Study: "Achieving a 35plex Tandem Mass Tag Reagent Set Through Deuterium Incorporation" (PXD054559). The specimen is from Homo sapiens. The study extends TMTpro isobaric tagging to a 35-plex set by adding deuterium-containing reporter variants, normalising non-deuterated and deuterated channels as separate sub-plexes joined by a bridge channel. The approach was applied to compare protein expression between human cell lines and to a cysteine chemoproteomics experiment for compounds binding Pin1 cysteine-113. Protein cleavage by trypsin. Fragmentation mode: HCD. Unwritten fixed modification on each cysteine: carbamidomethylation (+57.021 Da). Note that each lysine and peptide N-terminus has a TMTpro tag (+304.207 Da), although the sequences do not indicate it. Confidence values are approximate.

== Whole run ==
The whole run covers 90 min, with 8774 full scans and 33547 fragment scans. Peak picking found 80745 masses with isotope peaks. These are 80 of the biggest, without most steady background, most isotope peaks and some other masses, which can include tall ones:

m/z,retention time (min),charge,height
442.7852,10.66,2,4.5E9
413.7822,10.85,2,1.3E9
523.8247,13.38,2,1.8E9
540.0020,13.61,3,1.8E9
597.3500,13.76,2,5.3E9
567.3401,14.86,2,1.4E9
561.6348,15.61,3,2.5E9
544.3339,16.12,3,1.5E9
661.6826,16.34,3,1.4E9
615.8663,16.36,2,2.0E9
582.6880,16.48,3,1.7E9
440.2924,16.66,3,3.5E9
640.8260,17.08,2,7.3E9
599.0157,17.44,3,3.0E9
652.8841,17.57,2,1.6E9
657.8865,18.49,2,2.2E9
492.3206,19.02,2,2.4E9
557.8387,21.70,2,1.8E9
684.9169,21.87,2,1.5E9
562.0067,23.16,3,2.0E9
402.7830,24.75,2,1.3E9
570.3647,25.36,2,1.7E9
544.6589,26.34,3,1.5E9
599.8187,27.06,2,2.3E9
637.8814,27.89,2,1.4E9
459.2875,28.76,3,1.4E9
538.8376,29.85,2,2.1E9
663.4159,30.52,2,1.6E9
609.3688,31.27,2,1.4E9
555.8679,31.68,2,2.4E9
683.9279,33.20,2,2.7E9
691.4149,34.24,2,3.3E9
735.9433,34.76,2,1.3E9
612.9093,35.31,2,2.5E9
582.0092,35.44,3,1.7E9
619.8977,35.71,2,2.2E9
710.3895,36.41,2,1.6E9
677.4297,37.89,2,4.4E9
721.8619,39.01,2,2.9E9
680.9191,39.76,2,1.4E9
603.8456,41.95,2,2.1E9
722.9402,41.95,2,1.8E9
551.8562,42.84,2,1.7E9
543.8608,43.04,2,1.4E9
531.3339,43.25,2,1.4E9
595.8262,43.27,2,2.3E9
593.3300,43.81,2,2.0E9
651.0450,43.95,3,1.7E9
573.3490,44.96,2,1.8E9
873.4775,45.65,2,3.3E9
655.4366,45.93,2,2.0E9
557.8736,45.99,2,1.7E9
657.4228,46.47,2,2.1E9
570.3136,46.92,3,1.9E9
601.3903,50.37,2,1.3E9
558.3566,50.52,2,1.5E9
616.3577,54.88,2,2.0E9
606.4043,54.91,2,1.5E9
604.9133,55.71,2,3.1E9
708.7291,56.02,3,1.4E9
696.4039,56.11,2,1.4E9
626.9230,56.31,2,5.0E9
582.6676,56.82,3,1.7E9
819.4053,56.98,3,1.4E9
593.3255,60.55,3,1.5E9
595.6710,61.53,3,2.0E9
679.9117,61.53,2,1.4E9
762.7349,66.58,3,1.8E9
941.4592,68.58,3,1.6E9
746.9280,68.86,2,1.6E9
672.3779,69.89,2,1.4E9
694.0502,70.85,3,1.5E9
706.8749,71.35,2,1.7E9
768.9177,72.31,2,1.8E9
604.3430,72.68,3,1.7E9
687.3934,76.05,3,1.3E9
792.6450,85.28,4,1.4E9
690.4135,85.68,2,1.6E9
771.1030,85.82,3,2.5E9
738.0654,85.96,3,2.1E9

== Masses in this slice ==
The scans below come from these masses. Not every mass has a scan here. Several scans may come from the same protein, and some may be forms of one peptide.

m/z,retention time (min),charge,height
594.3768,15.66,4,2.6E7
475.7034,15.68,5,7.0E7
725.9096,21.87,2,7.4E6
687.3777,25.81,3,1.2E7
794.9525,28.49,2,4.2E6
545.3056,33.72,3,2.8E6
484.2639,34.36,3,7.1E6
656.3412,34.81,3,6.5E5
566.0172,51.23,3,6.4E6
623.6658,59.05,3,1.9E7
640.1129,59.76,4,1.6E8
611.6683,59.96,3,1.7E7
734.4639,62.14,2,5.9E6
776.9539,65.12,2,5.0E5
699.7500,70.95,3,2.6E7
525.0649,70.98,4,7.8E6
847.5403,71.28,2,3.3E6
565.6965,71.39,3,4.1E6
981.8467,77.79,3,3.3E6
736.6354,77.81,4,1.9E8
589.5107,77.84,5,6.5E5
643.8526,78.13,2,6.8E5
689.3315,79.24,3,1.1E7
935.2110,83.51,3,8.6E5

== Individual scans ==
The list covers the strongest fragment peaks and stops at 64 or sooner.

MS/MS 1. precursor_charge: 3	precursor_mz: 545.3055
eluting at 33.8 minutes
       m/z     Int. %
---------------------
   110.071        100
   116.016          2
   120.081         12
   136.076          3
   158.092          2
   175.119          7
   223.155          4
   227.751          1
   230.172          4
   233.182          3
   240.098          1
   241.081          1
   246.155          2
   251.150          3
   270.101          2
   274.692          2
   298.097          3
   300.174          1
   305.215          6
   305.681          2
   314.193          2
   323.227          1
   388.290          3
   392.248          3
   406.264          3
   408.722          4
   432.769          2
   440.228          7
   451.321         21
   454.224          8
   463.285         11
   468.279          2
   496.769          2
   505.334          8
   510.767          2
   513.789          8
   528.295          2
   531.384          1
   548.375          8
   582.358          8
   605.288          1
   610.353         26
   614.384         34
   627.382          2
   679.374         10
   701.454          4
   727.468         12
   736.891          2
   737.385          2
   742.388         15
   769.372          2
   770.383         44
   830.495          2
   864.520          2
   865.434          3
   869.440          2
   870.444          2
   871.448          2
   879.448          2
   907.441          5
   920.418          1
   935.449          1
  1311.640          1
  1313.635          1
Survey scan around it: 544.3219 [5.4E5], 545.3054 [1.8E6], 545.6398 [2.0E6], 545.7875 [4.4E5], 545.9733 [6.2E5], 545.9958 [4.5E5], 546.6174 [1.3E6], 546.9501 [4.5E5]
Candidate: TGFCHLYK, 99%
From: Dipeptidyl peptidase 9 (DPP9, Q86TI2)
Marked peaks: 451.32 (y1), 614.38 (y2), 727.47 (y3), 864.52 (y4), 432.77 (y4^2), 406.26 (b1), 463.29 (b2), 610.35 (b3), 770.38 (b4), 907.44 (b5), 454.22 (b5^2), 510.77 (b6^2), 582.36 (a3), 742.39 (a4), 879.45 (a5), 223.16 (int HL-CO), 251.15 (int HL), 270.10 (int CH-CO), 298.10 (int CH), 110.07 (imm(H)), 120.08 (imm(F)), 136.08 (imm(Y)), 305.22 (cleaved tag)

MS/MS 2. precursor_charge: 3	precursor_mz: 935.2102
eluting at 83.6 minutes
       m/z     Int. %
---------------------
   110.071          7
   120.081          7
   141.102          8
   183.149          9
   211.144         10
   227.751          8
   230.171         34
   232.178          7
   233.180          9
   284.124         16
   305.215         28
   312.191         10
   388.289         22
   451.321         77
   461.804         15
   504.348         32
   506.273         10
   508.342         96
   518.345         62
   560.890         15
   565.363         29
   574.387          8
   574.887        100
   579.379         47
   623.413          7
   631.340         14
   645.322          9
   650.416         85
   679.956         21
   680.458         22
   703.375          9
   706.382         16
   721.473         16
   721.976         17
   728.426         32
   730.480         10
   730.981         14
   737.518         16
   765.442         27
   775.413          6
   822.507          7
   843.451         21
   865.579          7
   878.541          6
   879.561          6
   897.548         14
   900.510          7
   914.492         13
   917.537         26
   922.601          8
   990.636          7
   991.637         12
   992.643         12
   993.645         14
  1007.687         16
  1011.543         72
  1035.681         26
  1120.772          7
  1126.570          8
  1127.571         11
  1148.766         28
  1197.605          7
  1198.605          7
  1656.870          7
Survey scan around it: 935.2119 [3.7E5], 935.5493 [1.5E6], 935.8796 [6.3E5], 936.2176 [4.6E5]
Candidate: KQGLLPLTFADPADYNK, 99%
From: Aconitate hydratase, mitochondrial (ACO2, Q99798)
Marked peaks: 451.32 (y1), 565.36 (y2), 728.43 (y3), 843.45 (y4), 914.49 (y5), 1011.54 (y6), 506.27 (y6^2), 1126.57 (y7), 1197.61 (y8), 737.52 (b1), 865.58 (b2), 922.60 (b3), 461.80 (b3^2), 1035.68 (b4), 518.35 (b4^2), 1148.77 (b5), 574.89 (b5^2), 623.41 (b6^2), 679.96 (b7^2), 730.48 (b8^2), 721.47 (b8-H2O^2), 1007.69 (a4), 1120.77 (a5), 183.15 (int LP-CO), 211.14 (int LP), 284.12 (int ADP), 312.19 (int PLT), 645.32 (int PLTFAD), 120.08 (imm(F)), 305.22 (cleaved tag), 680.46 (b7^2 isotope), 721.98 (b8-H2O^2 isotope), 730.98 (b8^2 isotope), 1127.57 (y7 isotope), 1198.61 (y8 isotope)

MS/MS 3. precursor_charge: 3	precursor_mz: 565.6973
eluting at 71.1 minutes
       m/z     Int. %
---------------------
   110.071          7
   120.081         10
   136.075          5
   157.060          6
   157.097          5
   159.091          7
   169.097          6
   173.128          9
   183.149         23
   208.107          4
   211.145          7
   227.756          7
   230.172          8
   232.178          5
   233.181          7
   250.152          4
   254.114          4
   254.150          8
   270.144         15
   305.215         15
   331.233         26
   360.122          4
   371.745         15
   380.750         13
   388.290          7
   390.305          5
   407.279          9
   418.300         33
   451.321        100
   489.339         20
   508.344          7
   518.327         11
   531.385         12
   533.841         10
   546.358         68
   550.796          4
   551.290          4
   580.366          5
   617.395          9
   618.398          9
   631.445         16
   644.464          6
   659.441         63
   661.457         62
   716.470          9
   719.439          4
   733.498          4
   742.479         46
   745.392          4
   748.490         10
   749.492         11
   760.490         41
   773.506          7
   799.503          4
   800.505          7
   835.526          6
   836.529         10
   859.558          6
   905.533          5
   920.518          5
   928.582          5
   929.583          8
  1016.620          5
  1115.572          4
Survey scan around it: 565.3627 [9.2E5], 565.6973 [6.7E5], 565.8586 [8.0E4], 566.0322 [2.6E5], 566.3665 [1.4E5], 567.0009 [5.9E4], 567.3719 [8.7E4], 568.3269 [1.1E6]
Candidate: LAGLTVSSPLK at M+1, 99%
From: Protein phosphatase Slingshot homolog 1 (SSH1, Q8WYL5)
Marked peaks: 451.32 (y1), 661.46 (y3), 331.23 (y3^2), 748.49 (y4), 835.53 (y5), 518.33 (y7^2), 418.30 (b1), 489.34 (b2), 546.36 (b3), 659.44 (b4), 760.49 (b5), 859.56 (b6), 742.48 (b5-H2O), 928.58 (b7-H2O), 390.31 (a1), 631.45 (a4), 183.15 (int PL-CO), 211.15 (int PL), 305.22 (cleaved tag), 749.49 (y4 isotope), 836.53 (y5 isotope), 929.58 (b7-H2O isotope)

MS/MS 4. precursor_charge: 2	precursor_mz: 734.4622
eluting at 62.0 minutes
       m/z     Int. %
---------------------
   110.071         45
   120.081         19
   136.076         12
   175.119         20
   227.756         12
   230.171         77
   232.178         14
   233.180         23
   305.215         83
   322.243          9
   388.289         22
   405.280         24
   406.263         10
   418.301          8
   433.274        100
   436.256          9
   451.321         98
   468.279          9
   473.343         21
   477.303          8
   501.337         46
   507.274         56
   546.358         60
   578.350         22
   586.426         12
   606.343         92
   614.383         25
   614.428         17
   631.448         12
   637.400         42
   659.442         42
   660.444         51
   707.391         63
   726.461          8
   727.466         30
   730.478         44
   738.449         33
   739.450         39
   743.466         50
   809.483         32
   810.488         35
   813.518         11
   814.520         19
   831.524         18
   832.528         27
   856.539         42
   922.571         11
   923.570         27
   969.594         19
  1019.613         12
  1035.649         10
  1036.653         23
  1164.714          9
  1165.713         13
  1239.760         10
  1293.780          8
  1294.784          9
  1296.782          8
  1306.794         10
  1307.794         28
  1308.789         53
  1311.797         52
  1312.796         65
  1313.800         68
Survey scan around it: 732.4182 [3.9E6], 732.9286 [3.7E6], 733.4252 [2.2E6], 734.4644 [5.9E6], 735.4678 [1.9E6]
Candidate: QLLATWK, 99%
From: PAX-interacting protein 1 (PAXIP1, Q6ZW49)
Marked peaks: 451.32 (y1), 637.40 (y2), 738.45 (y3), 809.48 (y4), 922.57 (y5), 1035.65 (y6), 433.27 (b1), 546.36 (b2), 659.44 (b3), 730.48 (b4), 831.52 (b5), 813.52 (b5-H2O), 405.28 (a1), 631.45 (a3), 305.22 (cleaved tag)

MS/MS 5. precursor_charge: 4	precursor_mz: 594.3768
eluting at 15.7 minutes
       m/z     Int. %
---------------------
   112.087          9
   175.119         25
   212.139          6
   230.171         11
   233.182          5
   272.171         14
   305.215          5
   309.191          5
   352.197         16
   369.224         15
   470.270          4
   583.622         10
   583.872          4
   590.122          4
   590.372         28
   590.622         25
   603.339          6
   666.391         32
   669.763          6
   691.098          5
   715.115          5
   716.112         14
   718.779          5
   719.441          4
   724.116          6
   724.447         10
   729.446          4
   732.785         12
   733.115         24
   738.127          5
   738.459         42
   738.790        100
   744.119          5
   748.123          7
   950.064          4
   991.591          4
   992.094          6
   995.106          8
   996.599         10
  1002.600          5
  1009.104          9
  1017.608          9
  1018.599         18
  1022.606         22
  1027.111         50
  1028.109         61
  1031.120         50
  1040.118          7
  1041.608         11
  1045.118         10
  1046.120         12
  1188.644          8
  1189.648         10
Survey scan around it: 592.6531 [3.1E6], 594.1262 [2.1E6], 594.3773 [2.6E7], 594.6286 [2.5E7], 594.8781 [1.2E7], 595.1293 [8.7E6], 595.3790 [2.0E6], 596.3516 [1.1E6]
Candidate: KKPNATRPVTPPR, 99%
From: Serine/threonine-protein phosphatase PP1-gamma catalytic subunit (PPP1CC, P36873)
Marked peaks: 175.12 (y1), 272.17 (y2), 369.22 (y3), 470.27 (y4), 666.39 (y6), 603.34 (y11^2), 352.20 (y3-NH3), 1188.64 (y11-NH3), 590.12 (precursor-NH3^4), 112.09 (imm(R-NH3)), 305.22 (cleaved tag), 1189.65 (y11-NH3 isotope)

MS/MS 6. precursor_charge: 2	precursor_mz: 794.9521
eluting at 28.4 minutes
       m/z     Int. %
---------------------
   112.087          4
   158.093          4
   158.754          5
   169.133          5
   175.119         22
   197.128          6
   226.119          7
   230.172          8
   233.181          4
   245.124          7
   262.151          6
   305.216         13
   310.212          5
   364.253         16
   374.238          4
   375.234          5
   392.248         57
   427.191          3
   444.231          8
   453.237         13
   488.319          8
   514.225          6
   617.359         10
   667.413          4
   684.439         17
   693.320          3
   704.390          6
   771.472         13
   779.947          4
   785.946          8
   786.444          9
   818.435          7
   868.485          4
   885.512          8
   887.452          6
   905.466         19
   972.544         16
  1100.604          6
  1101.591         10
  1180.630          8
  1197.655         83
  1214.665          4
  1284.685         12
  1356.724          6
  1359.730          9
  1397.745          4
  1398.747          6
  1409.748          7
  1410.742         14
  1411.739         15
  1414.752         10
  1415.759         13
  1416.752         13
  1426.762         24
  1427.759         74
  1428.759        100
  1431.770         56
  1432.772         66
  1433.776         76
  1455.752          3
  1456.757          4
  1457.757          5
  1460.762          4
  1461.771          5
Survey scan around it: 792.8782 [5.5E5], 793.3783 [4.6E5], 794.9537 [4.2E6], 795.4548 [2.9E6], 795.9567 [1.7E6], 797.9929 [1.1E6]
Candidate: SPQSNSPVLLSR, 99%
From: Abasic site processing protein HMCES (HMCES, Q96FZ2)
Marked peaks: 175.12 (y1), 262.15 (y2), 375.23 (y3), 488.32 (y4), 684.44 (y6), 771.47 (y7), 885.51 (y8), 972.54 (y9), 1100.60 (y10), 1197.66 (y11), 392.25 (b1), 617.36 (b3), 704.39 (b4), 818.44 (b5), 905.47 (b6), 1101.59 (b8), 1214.67 (b9), 158.09 (y1-NH3), 245.12 (y2-NH3), 667.41 (y6-NH3), 868.49 (y8-NH3), 1180.63 (y11-NH3), 887.45 (b6-H2O), 1397.75 (b11-NH3), 364.25 (a1), 785.95 (precursor-H2O^2), 786.44 (precursor-NH3^2), 310.21 (int PVL), 427.19 (int PQSN), 514.23 (int PQSNS), 112.09 (imm(R-NH3)), 305.22 (cleaved tag), 1398.75 (b11-NH3 isotope)

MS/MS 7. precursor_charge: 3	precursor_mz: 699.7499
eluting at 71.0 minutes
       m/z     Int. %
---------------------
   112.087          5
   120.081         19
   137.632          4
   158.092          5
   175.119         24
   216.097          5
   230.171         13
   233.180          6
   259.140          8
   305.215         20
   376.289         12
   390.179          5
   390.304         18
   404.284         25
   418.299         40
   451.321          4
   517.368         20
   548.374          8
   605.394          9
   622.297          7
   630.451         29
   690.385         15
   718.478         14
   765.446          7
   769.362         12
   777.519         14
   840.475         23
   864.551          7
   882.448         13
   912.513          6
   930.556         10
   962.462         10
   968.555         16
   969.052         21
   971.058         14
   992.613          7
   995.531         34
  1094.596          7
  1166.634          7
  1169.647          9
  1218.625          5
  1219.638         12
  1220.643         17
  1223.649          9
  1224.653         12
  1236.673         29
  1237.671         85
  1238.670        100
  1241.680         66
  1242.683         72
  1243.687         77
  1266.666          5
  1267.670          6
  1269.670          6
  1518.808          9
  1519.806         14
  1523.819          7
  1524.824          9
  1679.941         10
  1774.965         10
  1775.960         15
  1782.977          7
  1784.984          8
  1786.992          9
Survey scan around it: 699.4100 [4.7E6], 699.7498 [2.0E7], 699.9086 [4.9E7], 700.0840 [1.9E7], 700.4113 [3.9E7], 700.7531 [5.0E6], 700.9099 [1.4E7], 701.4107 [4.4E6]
Candidate: LPSYFVRPDLGPK, 99%
From: Lysine-specific demethylase 3B (KDM3B, Q7LBC6)
Marked peaks: 451.32 (y1), 548.37 (y2), 605.39 (y3), 718.48 (y4), 930.56 (y6), 1679.94 (y12), 840.48 (y12^2), 418.30 (b1), 765.45 (b4), 912.51 (b5), 690.39 (b9^2), 390.30 (a1), 112.09 (imm(R-NH3)), 120.08 (imm(F)), 305.22 (cleaved tag)
Further peaks fit a co-eluting peptide: VLIFSQMTR, charge 2, m/z 699.91; its peaks: 175.12 (y1), 517.37 (b2), 622.30 (y5), 630.45 (b3), 769.36 (y6), 777.52 (b4), 864.55 (b5), 882.45 (y7), 992.61 (b6), 995.53 (y8)

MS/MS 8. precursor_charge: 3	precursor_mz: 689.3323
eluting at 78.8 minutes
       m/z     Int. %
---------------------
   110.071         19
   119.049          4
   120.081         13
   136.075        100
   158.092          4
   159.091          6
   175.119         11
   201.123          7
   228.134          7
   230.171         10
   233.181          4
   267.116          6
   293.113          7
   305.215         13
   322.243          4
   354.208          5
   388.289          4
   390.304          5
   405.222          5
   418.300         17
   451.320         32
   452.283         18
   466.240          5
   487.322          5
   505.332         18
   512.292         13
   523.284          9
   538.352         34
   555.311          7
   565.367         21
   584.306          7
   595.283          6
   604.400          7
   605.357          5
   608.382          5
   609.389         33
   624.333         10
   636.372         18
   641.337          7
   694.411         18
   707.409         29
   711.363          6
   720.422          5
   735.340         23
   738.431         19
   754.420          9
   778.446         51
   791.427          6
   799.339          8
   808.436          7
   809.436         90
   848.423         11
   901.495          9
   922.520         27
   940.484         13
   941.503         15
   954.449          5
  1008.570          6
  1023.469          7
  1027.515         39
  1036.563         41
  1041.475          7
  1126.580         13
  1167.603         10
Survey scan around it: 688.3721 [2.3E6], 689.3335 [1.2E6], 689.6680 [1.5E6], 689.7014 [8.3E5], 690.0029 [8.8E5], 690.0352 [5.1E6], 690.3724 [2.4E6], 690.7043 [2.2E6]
Candidate: unassigned
Seems to contain ions of: ISMAAYVSGELEHVTR, charge 3, m/z 689.70; its peaks: 175.12 (y1), 505.33 (b2), 512.29 (y4), 636.37 (b3), 641.34 (y5), 707.41 (b4), 754.42 (y6), 778.45 (b5), 940.48 (y8), 941.50 (b6), 1027.52 (y9), 1126.58 (y10)

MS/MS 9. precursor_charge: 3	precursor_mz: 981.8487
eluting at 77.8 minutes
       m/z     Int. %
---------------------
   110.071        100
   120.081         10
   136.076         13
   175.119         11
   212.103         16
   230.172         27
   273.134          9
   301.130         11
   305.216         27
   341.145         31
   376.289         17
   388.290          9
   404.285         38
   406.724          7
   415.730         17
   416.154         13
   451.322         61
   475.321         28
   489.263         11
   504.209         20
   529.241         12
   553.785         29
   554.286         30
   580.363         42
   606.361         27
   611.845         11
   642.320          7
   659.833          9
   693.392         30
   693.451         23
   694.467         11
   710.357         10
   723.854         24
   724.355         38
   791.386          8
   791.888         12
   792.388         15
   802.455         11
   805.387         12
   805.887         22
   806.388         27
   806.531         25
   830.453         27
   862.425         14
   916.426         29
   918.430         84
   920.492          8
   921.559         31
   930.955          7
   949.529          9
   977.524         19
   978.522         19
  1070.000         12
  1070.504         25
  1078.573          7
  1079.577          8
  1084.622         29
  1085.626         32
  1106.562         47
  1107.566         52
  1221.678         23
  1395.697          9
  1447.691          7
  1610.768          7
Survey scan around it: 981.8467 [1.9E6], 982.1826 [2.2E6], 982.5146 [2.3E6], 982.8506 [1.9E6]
Candidate: VAMSHFEPNEYIHYDLLEK, 99%
From: Aconitate hydratase, mitochondrial (ACO2, Q99798)
Marked peaks: 451.32 (y1), 580.36 (y2), 693.45 (y3), 806.53 (y4), 921.56 (y5), 1084.62 (y6), 1221.68 (y7), 404.29 (b1), 475.32 (b2), 606.36 (b3), 693.39 (b4), 830.45 (b5), 415.73 (b5^2), 977.52 (b6), 489.26 (b6^2), 1106.56 (b7), 553.79 (b7^2), 723.85 (b10^2), 805.39 (b11^2), 406.72 (b5-H2O^2), 376.29 (a1), 802.46 (a5), 949.53 (a6), 1078.57 (a7), 212.10 (int PN), 273.13 (int HY-CO), 301.13 (int HY), 341.15 (int EPN), 416.15 (int HYD), 504.21 (int PNEY), 529.24 (int IHYD), 110.07 (imm(H)), 120.08 (imm(F)), 136.08 (imm(Y)), 305.22 (cleaved tag), 554.29 (b7^2 isotope), 724.36 (b10^2 isotope), 805.89 (b11^2 isotope), 806.39 (b11^2 2nd isotope), 978.52 (b6 isotope), 1079.58 (a7 isotope), 1085.63 (y6 isotope), 1107.57 (b7 isotope)

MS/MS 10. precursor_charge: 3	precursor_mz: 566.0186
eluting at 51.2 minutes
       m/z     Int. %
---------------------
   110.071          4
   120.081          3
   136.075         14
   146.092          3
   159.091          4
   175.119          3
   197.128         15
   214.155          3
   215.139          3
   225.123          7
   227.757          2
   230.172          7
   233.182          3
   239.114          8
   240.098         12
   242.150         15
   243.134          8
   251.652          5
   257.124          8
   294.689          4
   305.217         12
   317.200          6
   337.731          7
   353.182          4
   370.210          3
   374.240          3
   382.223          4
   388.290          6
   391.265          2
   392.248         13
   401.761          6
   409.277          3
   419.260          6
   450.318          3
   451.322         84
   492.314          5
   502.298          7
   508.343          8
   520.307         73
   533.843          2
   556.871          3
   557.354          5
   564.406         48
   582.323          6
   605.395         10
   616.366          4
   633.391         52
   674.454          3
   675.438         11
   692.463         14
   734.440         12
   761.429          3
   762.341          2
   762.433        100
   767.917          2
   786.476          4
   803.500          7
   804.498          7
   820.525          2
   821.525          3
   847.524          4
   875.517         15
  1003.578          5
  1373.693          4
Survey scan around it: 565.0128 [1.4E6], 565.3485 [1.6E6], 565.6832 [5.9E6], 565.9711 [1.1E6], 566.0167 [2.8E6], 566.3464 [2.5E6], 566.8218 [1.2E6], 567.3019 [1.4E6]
Candidate: SQLELQQLK at M+1, 99%
From: Isoform 8 of Breast cancer anti-estrogen resistance protein 1 (BCAR1, P56945-8) (or a close relative)
Marked peaks: 451.32 (y1), 564.41 (y2), 692.46 (y3), 820.53 (y4), 392.25 (b1), 520.31 (b2), 633.39 (b3), 762.43 (b4), 875.52 (b5), 1003.58 (b6), 674.45 (y3-H2O), 675.44 (y3-NH3), 803.50 (y4-NH3), 502.30 (b2-H2O), 616.37 (b3-NH3), 492.31 (a2), 605.40 (a3), 734.44 (a4), 847.52 (a5), 214.16 (int QL-CO), 215.14 (int LE-CO), 225.12 (int LE-H2O), 242.15 (int QL), 243.13 (int LE), 257.12 (int QQ), 370.21 (int LQQ), 305.22 (cleaved tag), 804.50 (y4-NH3 isotope), 821.53 (y4 isotope)

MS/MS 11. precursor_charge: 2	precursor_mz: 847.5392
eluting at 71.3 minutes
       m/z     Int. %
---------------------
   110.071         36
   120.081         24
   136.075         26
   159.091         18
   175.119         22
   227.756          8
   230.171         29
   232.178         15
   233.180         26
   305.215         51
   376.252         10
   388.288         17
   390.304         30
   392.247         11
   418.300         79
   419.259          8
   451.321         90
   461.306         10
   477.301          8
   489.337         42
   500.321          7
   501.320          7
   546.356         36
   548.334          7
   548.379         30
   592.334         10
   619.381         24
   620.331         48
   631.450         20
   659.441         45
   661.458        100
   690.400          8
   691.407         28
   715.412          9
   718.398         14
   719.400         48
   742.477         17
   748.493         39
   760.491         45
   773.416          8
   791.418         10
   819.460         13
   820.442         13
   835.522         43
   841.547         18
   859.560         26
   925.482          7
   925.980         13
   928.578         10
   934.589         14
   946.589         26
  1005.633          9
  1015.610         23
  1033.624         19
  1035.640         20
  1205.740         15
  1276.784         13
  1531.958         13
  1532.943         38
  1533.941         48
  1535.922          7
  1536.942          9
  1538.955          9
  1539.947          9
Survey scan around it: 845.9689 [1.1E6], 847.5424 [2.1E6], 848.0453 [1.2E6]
Candidate: LAGLTVSSPLK, 99%
From: Protein phosphatase Slingshot homolog 1 (SSH1, Q8WYL5)
Marked peaks: 451.32 (y1), 661.46 (y3), 748.49 (y4), 835.52 (y5), 934.59 (y6), 1035.64 (y7), 1205.74 (y9), 1276.78 (y10), 418.30 (b1), 489.34 (b2), 546.36 (b3), 659.44 (b4), 760.49 (b5), 859.56 (b6), 946.59 (b7), 1033.62 (b8), 742.48 (b5-H2O), 841.55 (b6-H2O), 928.58 (b7-H2O), 1015.61 (b8-H2O), 390.30 (a1), 631.45 (a4), 1005.63 (a8), 305.22 (cleaved tag)

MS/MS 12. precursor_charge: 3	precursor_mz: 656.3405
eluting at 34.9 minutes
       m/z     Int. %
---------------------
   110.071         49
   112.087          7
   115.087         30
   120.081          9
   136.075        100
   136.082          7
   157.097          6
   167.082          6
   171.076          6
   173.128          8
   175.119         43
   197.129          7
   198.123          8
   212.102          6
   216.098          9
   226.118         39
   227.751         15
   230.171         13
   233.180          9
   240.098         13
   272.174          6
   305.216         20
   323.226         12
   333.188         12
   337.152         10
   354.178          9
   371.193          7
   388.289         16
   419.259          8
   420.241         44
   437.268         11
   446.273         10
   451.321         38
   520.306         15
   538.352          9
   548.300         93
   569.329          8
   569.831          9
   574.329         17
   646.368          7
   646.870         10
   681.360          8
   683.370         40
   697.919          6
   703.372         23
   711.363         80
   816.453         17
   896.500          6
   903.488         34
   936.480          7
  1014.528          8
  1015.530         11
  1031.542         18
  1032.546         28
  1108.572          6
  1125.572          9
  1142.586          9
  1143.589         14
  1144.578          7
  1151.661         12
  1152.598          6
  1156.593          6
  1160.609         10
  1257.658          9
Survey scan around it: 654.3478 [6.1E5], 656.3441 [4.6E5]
Candidate: DQYPQQSLEQIGTR, 90%
From: Tetratricopeptide repeat protein 17 (TTC17, Q96AE7)
Marked peaks: 175.12 (y1), 333.19 (y3), 446.27 (y4), 574.33 (y5), 703.37 (y6), 816.45 (y7), 903.49 (y8), 1031.54 (y9), 420.24 (b1), 548.30 (b2), 711.36 (b3), 936.48 (b5), 1014.53 (y9-NH3), 1142.59 (y10-NH3), 520.31 (a2), 683.37 (a3), 198.12 (int PQ-CO), 216.10 (int QS), 226.12 (int PQ), 354.18 (int PQQ), 371.19 (int LEQ), 112.09 (imm(R-NH3)), 136.08 (imm(Y)), 305.22 (cleaved tag)

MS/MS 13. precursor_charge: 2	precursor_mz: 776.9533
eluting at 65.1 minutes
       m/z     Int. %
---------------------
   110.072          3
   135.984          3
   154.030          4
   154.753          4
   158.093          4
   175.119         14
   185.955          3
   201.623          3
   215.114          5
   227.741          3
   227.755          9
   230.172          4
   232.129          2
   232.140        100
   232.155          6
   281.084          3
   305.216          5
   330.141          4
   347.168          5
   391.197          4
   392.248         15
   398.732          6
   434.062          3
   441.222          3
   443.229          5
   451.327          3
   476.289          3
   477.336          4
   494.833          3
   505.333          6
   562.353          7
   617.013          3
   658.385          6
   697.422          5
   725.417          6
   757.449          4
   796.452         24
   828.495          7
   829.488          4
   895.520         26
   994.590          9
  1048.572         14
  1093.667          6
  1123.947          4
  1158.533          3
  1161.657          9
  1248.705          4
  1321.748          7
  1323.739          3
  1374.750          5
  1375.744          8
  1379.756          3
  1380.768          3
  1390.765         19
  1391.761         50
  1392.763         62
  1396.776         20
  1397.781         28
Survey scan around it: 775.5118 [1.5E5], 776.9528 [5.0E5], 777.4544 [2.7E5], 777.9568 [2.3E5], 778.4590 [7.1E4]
Candidate: SLGYAVVVIDGR, 99%
From: Dipeptidyl peptidase 9 (DPP9, Q86TI2)
Marked peaks: 175.12 (y1), 232.14 (y2), 347.17 (y3), 658.39 (y6), 757.45 (y7), 828.50 (y8), 1048.57 (y10), 1161.66 (y11), 392.25 (b1), 505.33 (b2), 562.35 (b3), 725.42 (b4), 796.45 (b5), 895.52 (b6), 994.59 (b7), 1093.67 (b8), 1321.75 (b10), 158.09 (y1-NH3), 215.11 (y2-NH3), 330.14 (y3-NH3), 443.23 (y4-NH3), 477.34 (a2), 697.42 (a4), 391.20 (int GYAV), 305.22 (cleaved tag)

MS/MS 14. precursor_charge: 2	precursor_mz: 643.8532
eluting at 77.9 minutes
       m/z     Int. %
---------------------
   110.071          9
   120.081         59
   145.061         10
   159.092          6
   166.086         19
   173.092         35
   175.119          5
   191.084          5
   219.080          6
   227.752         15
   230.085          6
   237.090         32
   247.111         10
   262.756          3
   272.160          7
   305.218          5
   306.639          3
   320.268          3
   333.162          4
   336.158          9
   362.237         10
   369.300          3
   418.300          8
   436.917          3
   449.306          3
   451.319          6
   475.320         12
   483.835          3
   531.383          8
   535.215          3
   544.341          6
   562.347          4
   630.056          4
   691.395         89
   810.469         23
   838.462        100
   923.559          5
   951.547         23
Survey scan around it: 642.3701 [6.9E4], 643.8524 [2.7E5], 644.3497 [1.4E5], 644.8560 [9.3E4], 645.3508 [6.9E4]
Candidate: GISEFIVM[Oxidation]A, 99%
From: NHP2-like protein 1 (SNU13, P55769)
Marked peaks: 237.09 (y2), 336.16 (y3), 362.24 (b1), 475.32 (b2), 562.35 (b3), 691.40 (b4), 838.46 (b5), 951.55 (b6), 173.09 (y2-CH4SO), 219.08 (y2-H2O), 272.16 (y3-CH4SO), 544.34 (b3-H2O), 810.47 (a5), 247.11 (int VM[Oxidation]), 120.08 (imm(F))

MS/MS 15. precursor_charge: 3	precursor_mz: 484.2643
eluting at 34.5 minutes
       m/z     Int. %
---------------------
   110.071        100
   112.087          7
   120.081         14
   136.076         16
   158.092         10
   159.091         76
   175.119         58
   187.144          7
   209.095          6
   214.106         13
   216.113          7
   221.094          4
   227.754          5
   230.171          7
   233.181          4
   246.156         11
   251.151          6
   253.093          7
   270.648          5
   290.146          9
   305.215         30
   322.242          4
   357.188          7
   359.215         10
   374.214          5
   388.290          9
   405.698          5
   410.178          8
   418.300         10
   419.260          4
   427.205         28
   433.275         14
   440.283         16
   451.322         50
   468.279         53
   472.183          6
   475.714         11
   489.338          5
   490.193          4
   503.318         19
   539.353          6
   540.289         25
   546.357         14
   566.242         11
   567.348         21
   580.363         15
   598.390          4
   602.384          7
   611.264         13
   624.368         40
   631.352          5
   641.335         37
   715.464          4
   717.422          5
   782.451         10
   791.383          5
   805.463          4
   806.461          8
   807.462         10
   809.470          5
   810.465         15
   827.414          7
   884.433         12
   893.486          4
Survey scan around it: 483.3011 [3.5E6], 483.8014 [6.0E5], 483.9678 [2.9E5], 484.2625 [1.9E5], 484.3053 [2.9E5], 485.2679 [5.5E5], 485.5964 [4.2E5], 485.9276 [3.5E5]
Candidate: YVGWTLHDR, 99%
From: Cohesin subunit SA-1 (STAG1, Q8WVM7)
Marked peaks: 175.12 (y1), 290.15 (y2), 427.21 (y3), 214.11 (y3^2), 540.29 (y4), 270.65 (y4^2), 641.34 (y5), 827.41 (y6), 884.43 (y7), 468.28 (b1), 567.35 (b2), 624.37 (b3), 158.09 (y1-NH3), 410.18 (y3-NH3), 405.70 (y6-NH3^2), 893.49 (b5-H2O), 440.28 (a1), 539.35 (a2), 251.15 (int LH), 253.09 (int HD), 110.07 (imm(H)), 112.09 (imm(R-NH3)), 136.08 (imm(Y)), 159.09 (imm(W)), 305.22 (cleaved tag)

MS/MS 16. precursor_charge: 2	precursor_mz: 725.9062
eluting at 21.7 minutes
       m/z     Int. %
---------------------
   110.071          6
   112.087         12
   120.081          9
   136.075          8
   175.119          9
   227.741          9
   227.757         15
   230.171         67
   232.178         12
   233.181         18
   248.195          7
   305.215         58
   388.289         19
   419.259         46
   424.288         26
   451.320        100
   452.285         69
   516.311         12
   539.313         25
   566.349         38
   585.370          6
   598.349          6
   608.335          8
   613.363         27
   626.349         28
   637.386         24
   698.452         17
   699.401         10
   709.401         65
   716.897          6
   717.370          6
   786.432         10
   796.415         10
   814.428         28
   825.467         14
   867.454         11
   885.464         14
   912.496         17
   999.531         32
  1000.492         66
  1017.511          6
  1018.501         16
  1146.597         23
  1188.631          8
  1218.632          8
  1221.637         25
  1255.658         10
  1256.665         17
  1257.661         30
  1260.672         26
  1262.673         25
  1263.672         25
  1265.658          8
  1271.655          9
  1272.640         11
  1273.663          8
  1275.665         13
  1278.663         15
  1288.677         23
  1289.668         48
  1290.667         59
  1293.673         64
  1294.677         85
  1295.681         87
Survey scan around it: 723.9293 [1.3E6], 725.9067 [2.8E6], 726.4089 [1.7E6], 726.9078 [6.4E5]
Candidate: FSSTSADK, 99%
From: Apoptotic protease-activating factor 1 (APAF1, O14727)
Marked peaks: 451.32 (y1), 566.35 (y2), 637.39 (y3), 825.47 (y5), 912.50 (y6), 999.53 (y7), 452.29 (b1), 539.31 (b2), 626.35 (b3), 814.43 (b5), 885.46 (b6), 1000.49 (b7), 608.34 (b3-H2O), 796.42 (b5-H2O), 867.45 (b6-H2O), 424.29 (a1), 598.35 (a3), 786.43 (a5), 716.90 (precursor-H2O^2), 120.08 (imm(F)), 305.22 (cleaved tag)

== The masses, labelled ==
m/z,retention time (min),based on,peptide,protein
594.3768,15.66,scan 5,KKPNATRPVTPPR,PPP1CC
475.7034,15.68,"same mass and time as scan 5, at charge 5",KKPNATRPVTPPR,PPP1CC
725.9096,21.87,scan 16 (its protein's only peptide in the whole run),FSSTSADK,APAF1 (rests on one peptide)
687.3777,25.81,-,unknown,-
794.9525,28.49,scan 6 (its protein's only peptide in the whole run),SPQSNSPVLLSR,HMCES (rests on one peptide)
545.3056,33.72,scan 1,TGFCHLYK,DPP9
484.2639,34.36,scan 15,YVGWTLHDR,STAG1
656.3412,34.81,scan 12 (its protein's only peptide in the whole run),DQYPQQSLEQIGTR,TTC17 (rests on one peptide)
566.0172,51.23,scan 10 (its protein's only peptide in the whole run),SQLELQQLK at M+1,BCAR1 (or a close relative) (rests on one peptide)
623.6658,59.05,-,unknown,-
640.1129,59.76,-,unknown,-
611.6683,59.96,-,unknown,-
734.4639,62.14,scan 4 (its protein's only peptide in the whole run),QLLATWK,PAXIP1 (rests on one peptide)
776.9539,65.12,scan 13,SLGYAVVVIDGR,DPP9
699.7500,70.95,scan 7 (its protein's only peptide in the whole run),LPSYFVRPDLGPK,KDM3B (rests on one peptide)
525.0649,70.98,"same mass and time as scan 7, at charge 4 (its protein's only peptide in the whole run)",LPSYFVRPDLGPK,KDM3B (rests on one peptide)
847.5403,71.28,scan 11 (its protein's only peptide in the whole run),LAGLTVSSPLK,SSH1 (rests on one peptide)
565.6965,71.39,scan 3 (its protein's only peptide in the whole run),LAGLTVSSPLK at M+1,SSH1 (rests on one peptide)
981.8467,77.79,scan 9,VAMSHFEPNEYIHYDLLEK,ACO2
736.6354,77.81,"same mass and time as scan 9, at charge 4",VAMSHFEPNEYIHYDLLEK,ACO2
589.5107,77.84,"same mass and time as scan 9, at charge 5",VAMSHFEPNEYIHYDLLEK,ACO2
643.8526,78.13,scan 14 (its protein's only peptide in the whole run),GISEFIVM[Oxidation]A,SNU13 (rests on one peptide)
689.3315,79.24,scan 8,unknown,-
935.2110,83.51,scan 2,KQGLLPLTFADPADYNK,ACO2

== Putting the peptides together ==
- Scans 1 and 13: 2 peptides of Dipeptidyl peptidase 9 (DPP9, Q86TI2). These scans cover residues 449-456 and 669-680 of its 863 residues.
- Scans 2 and 9: 2 peptides of Aconitate hydratase, mitochondrial (ACO2, Q99798). These scans cover residues 32-50 and 701-717 of its 780 residues.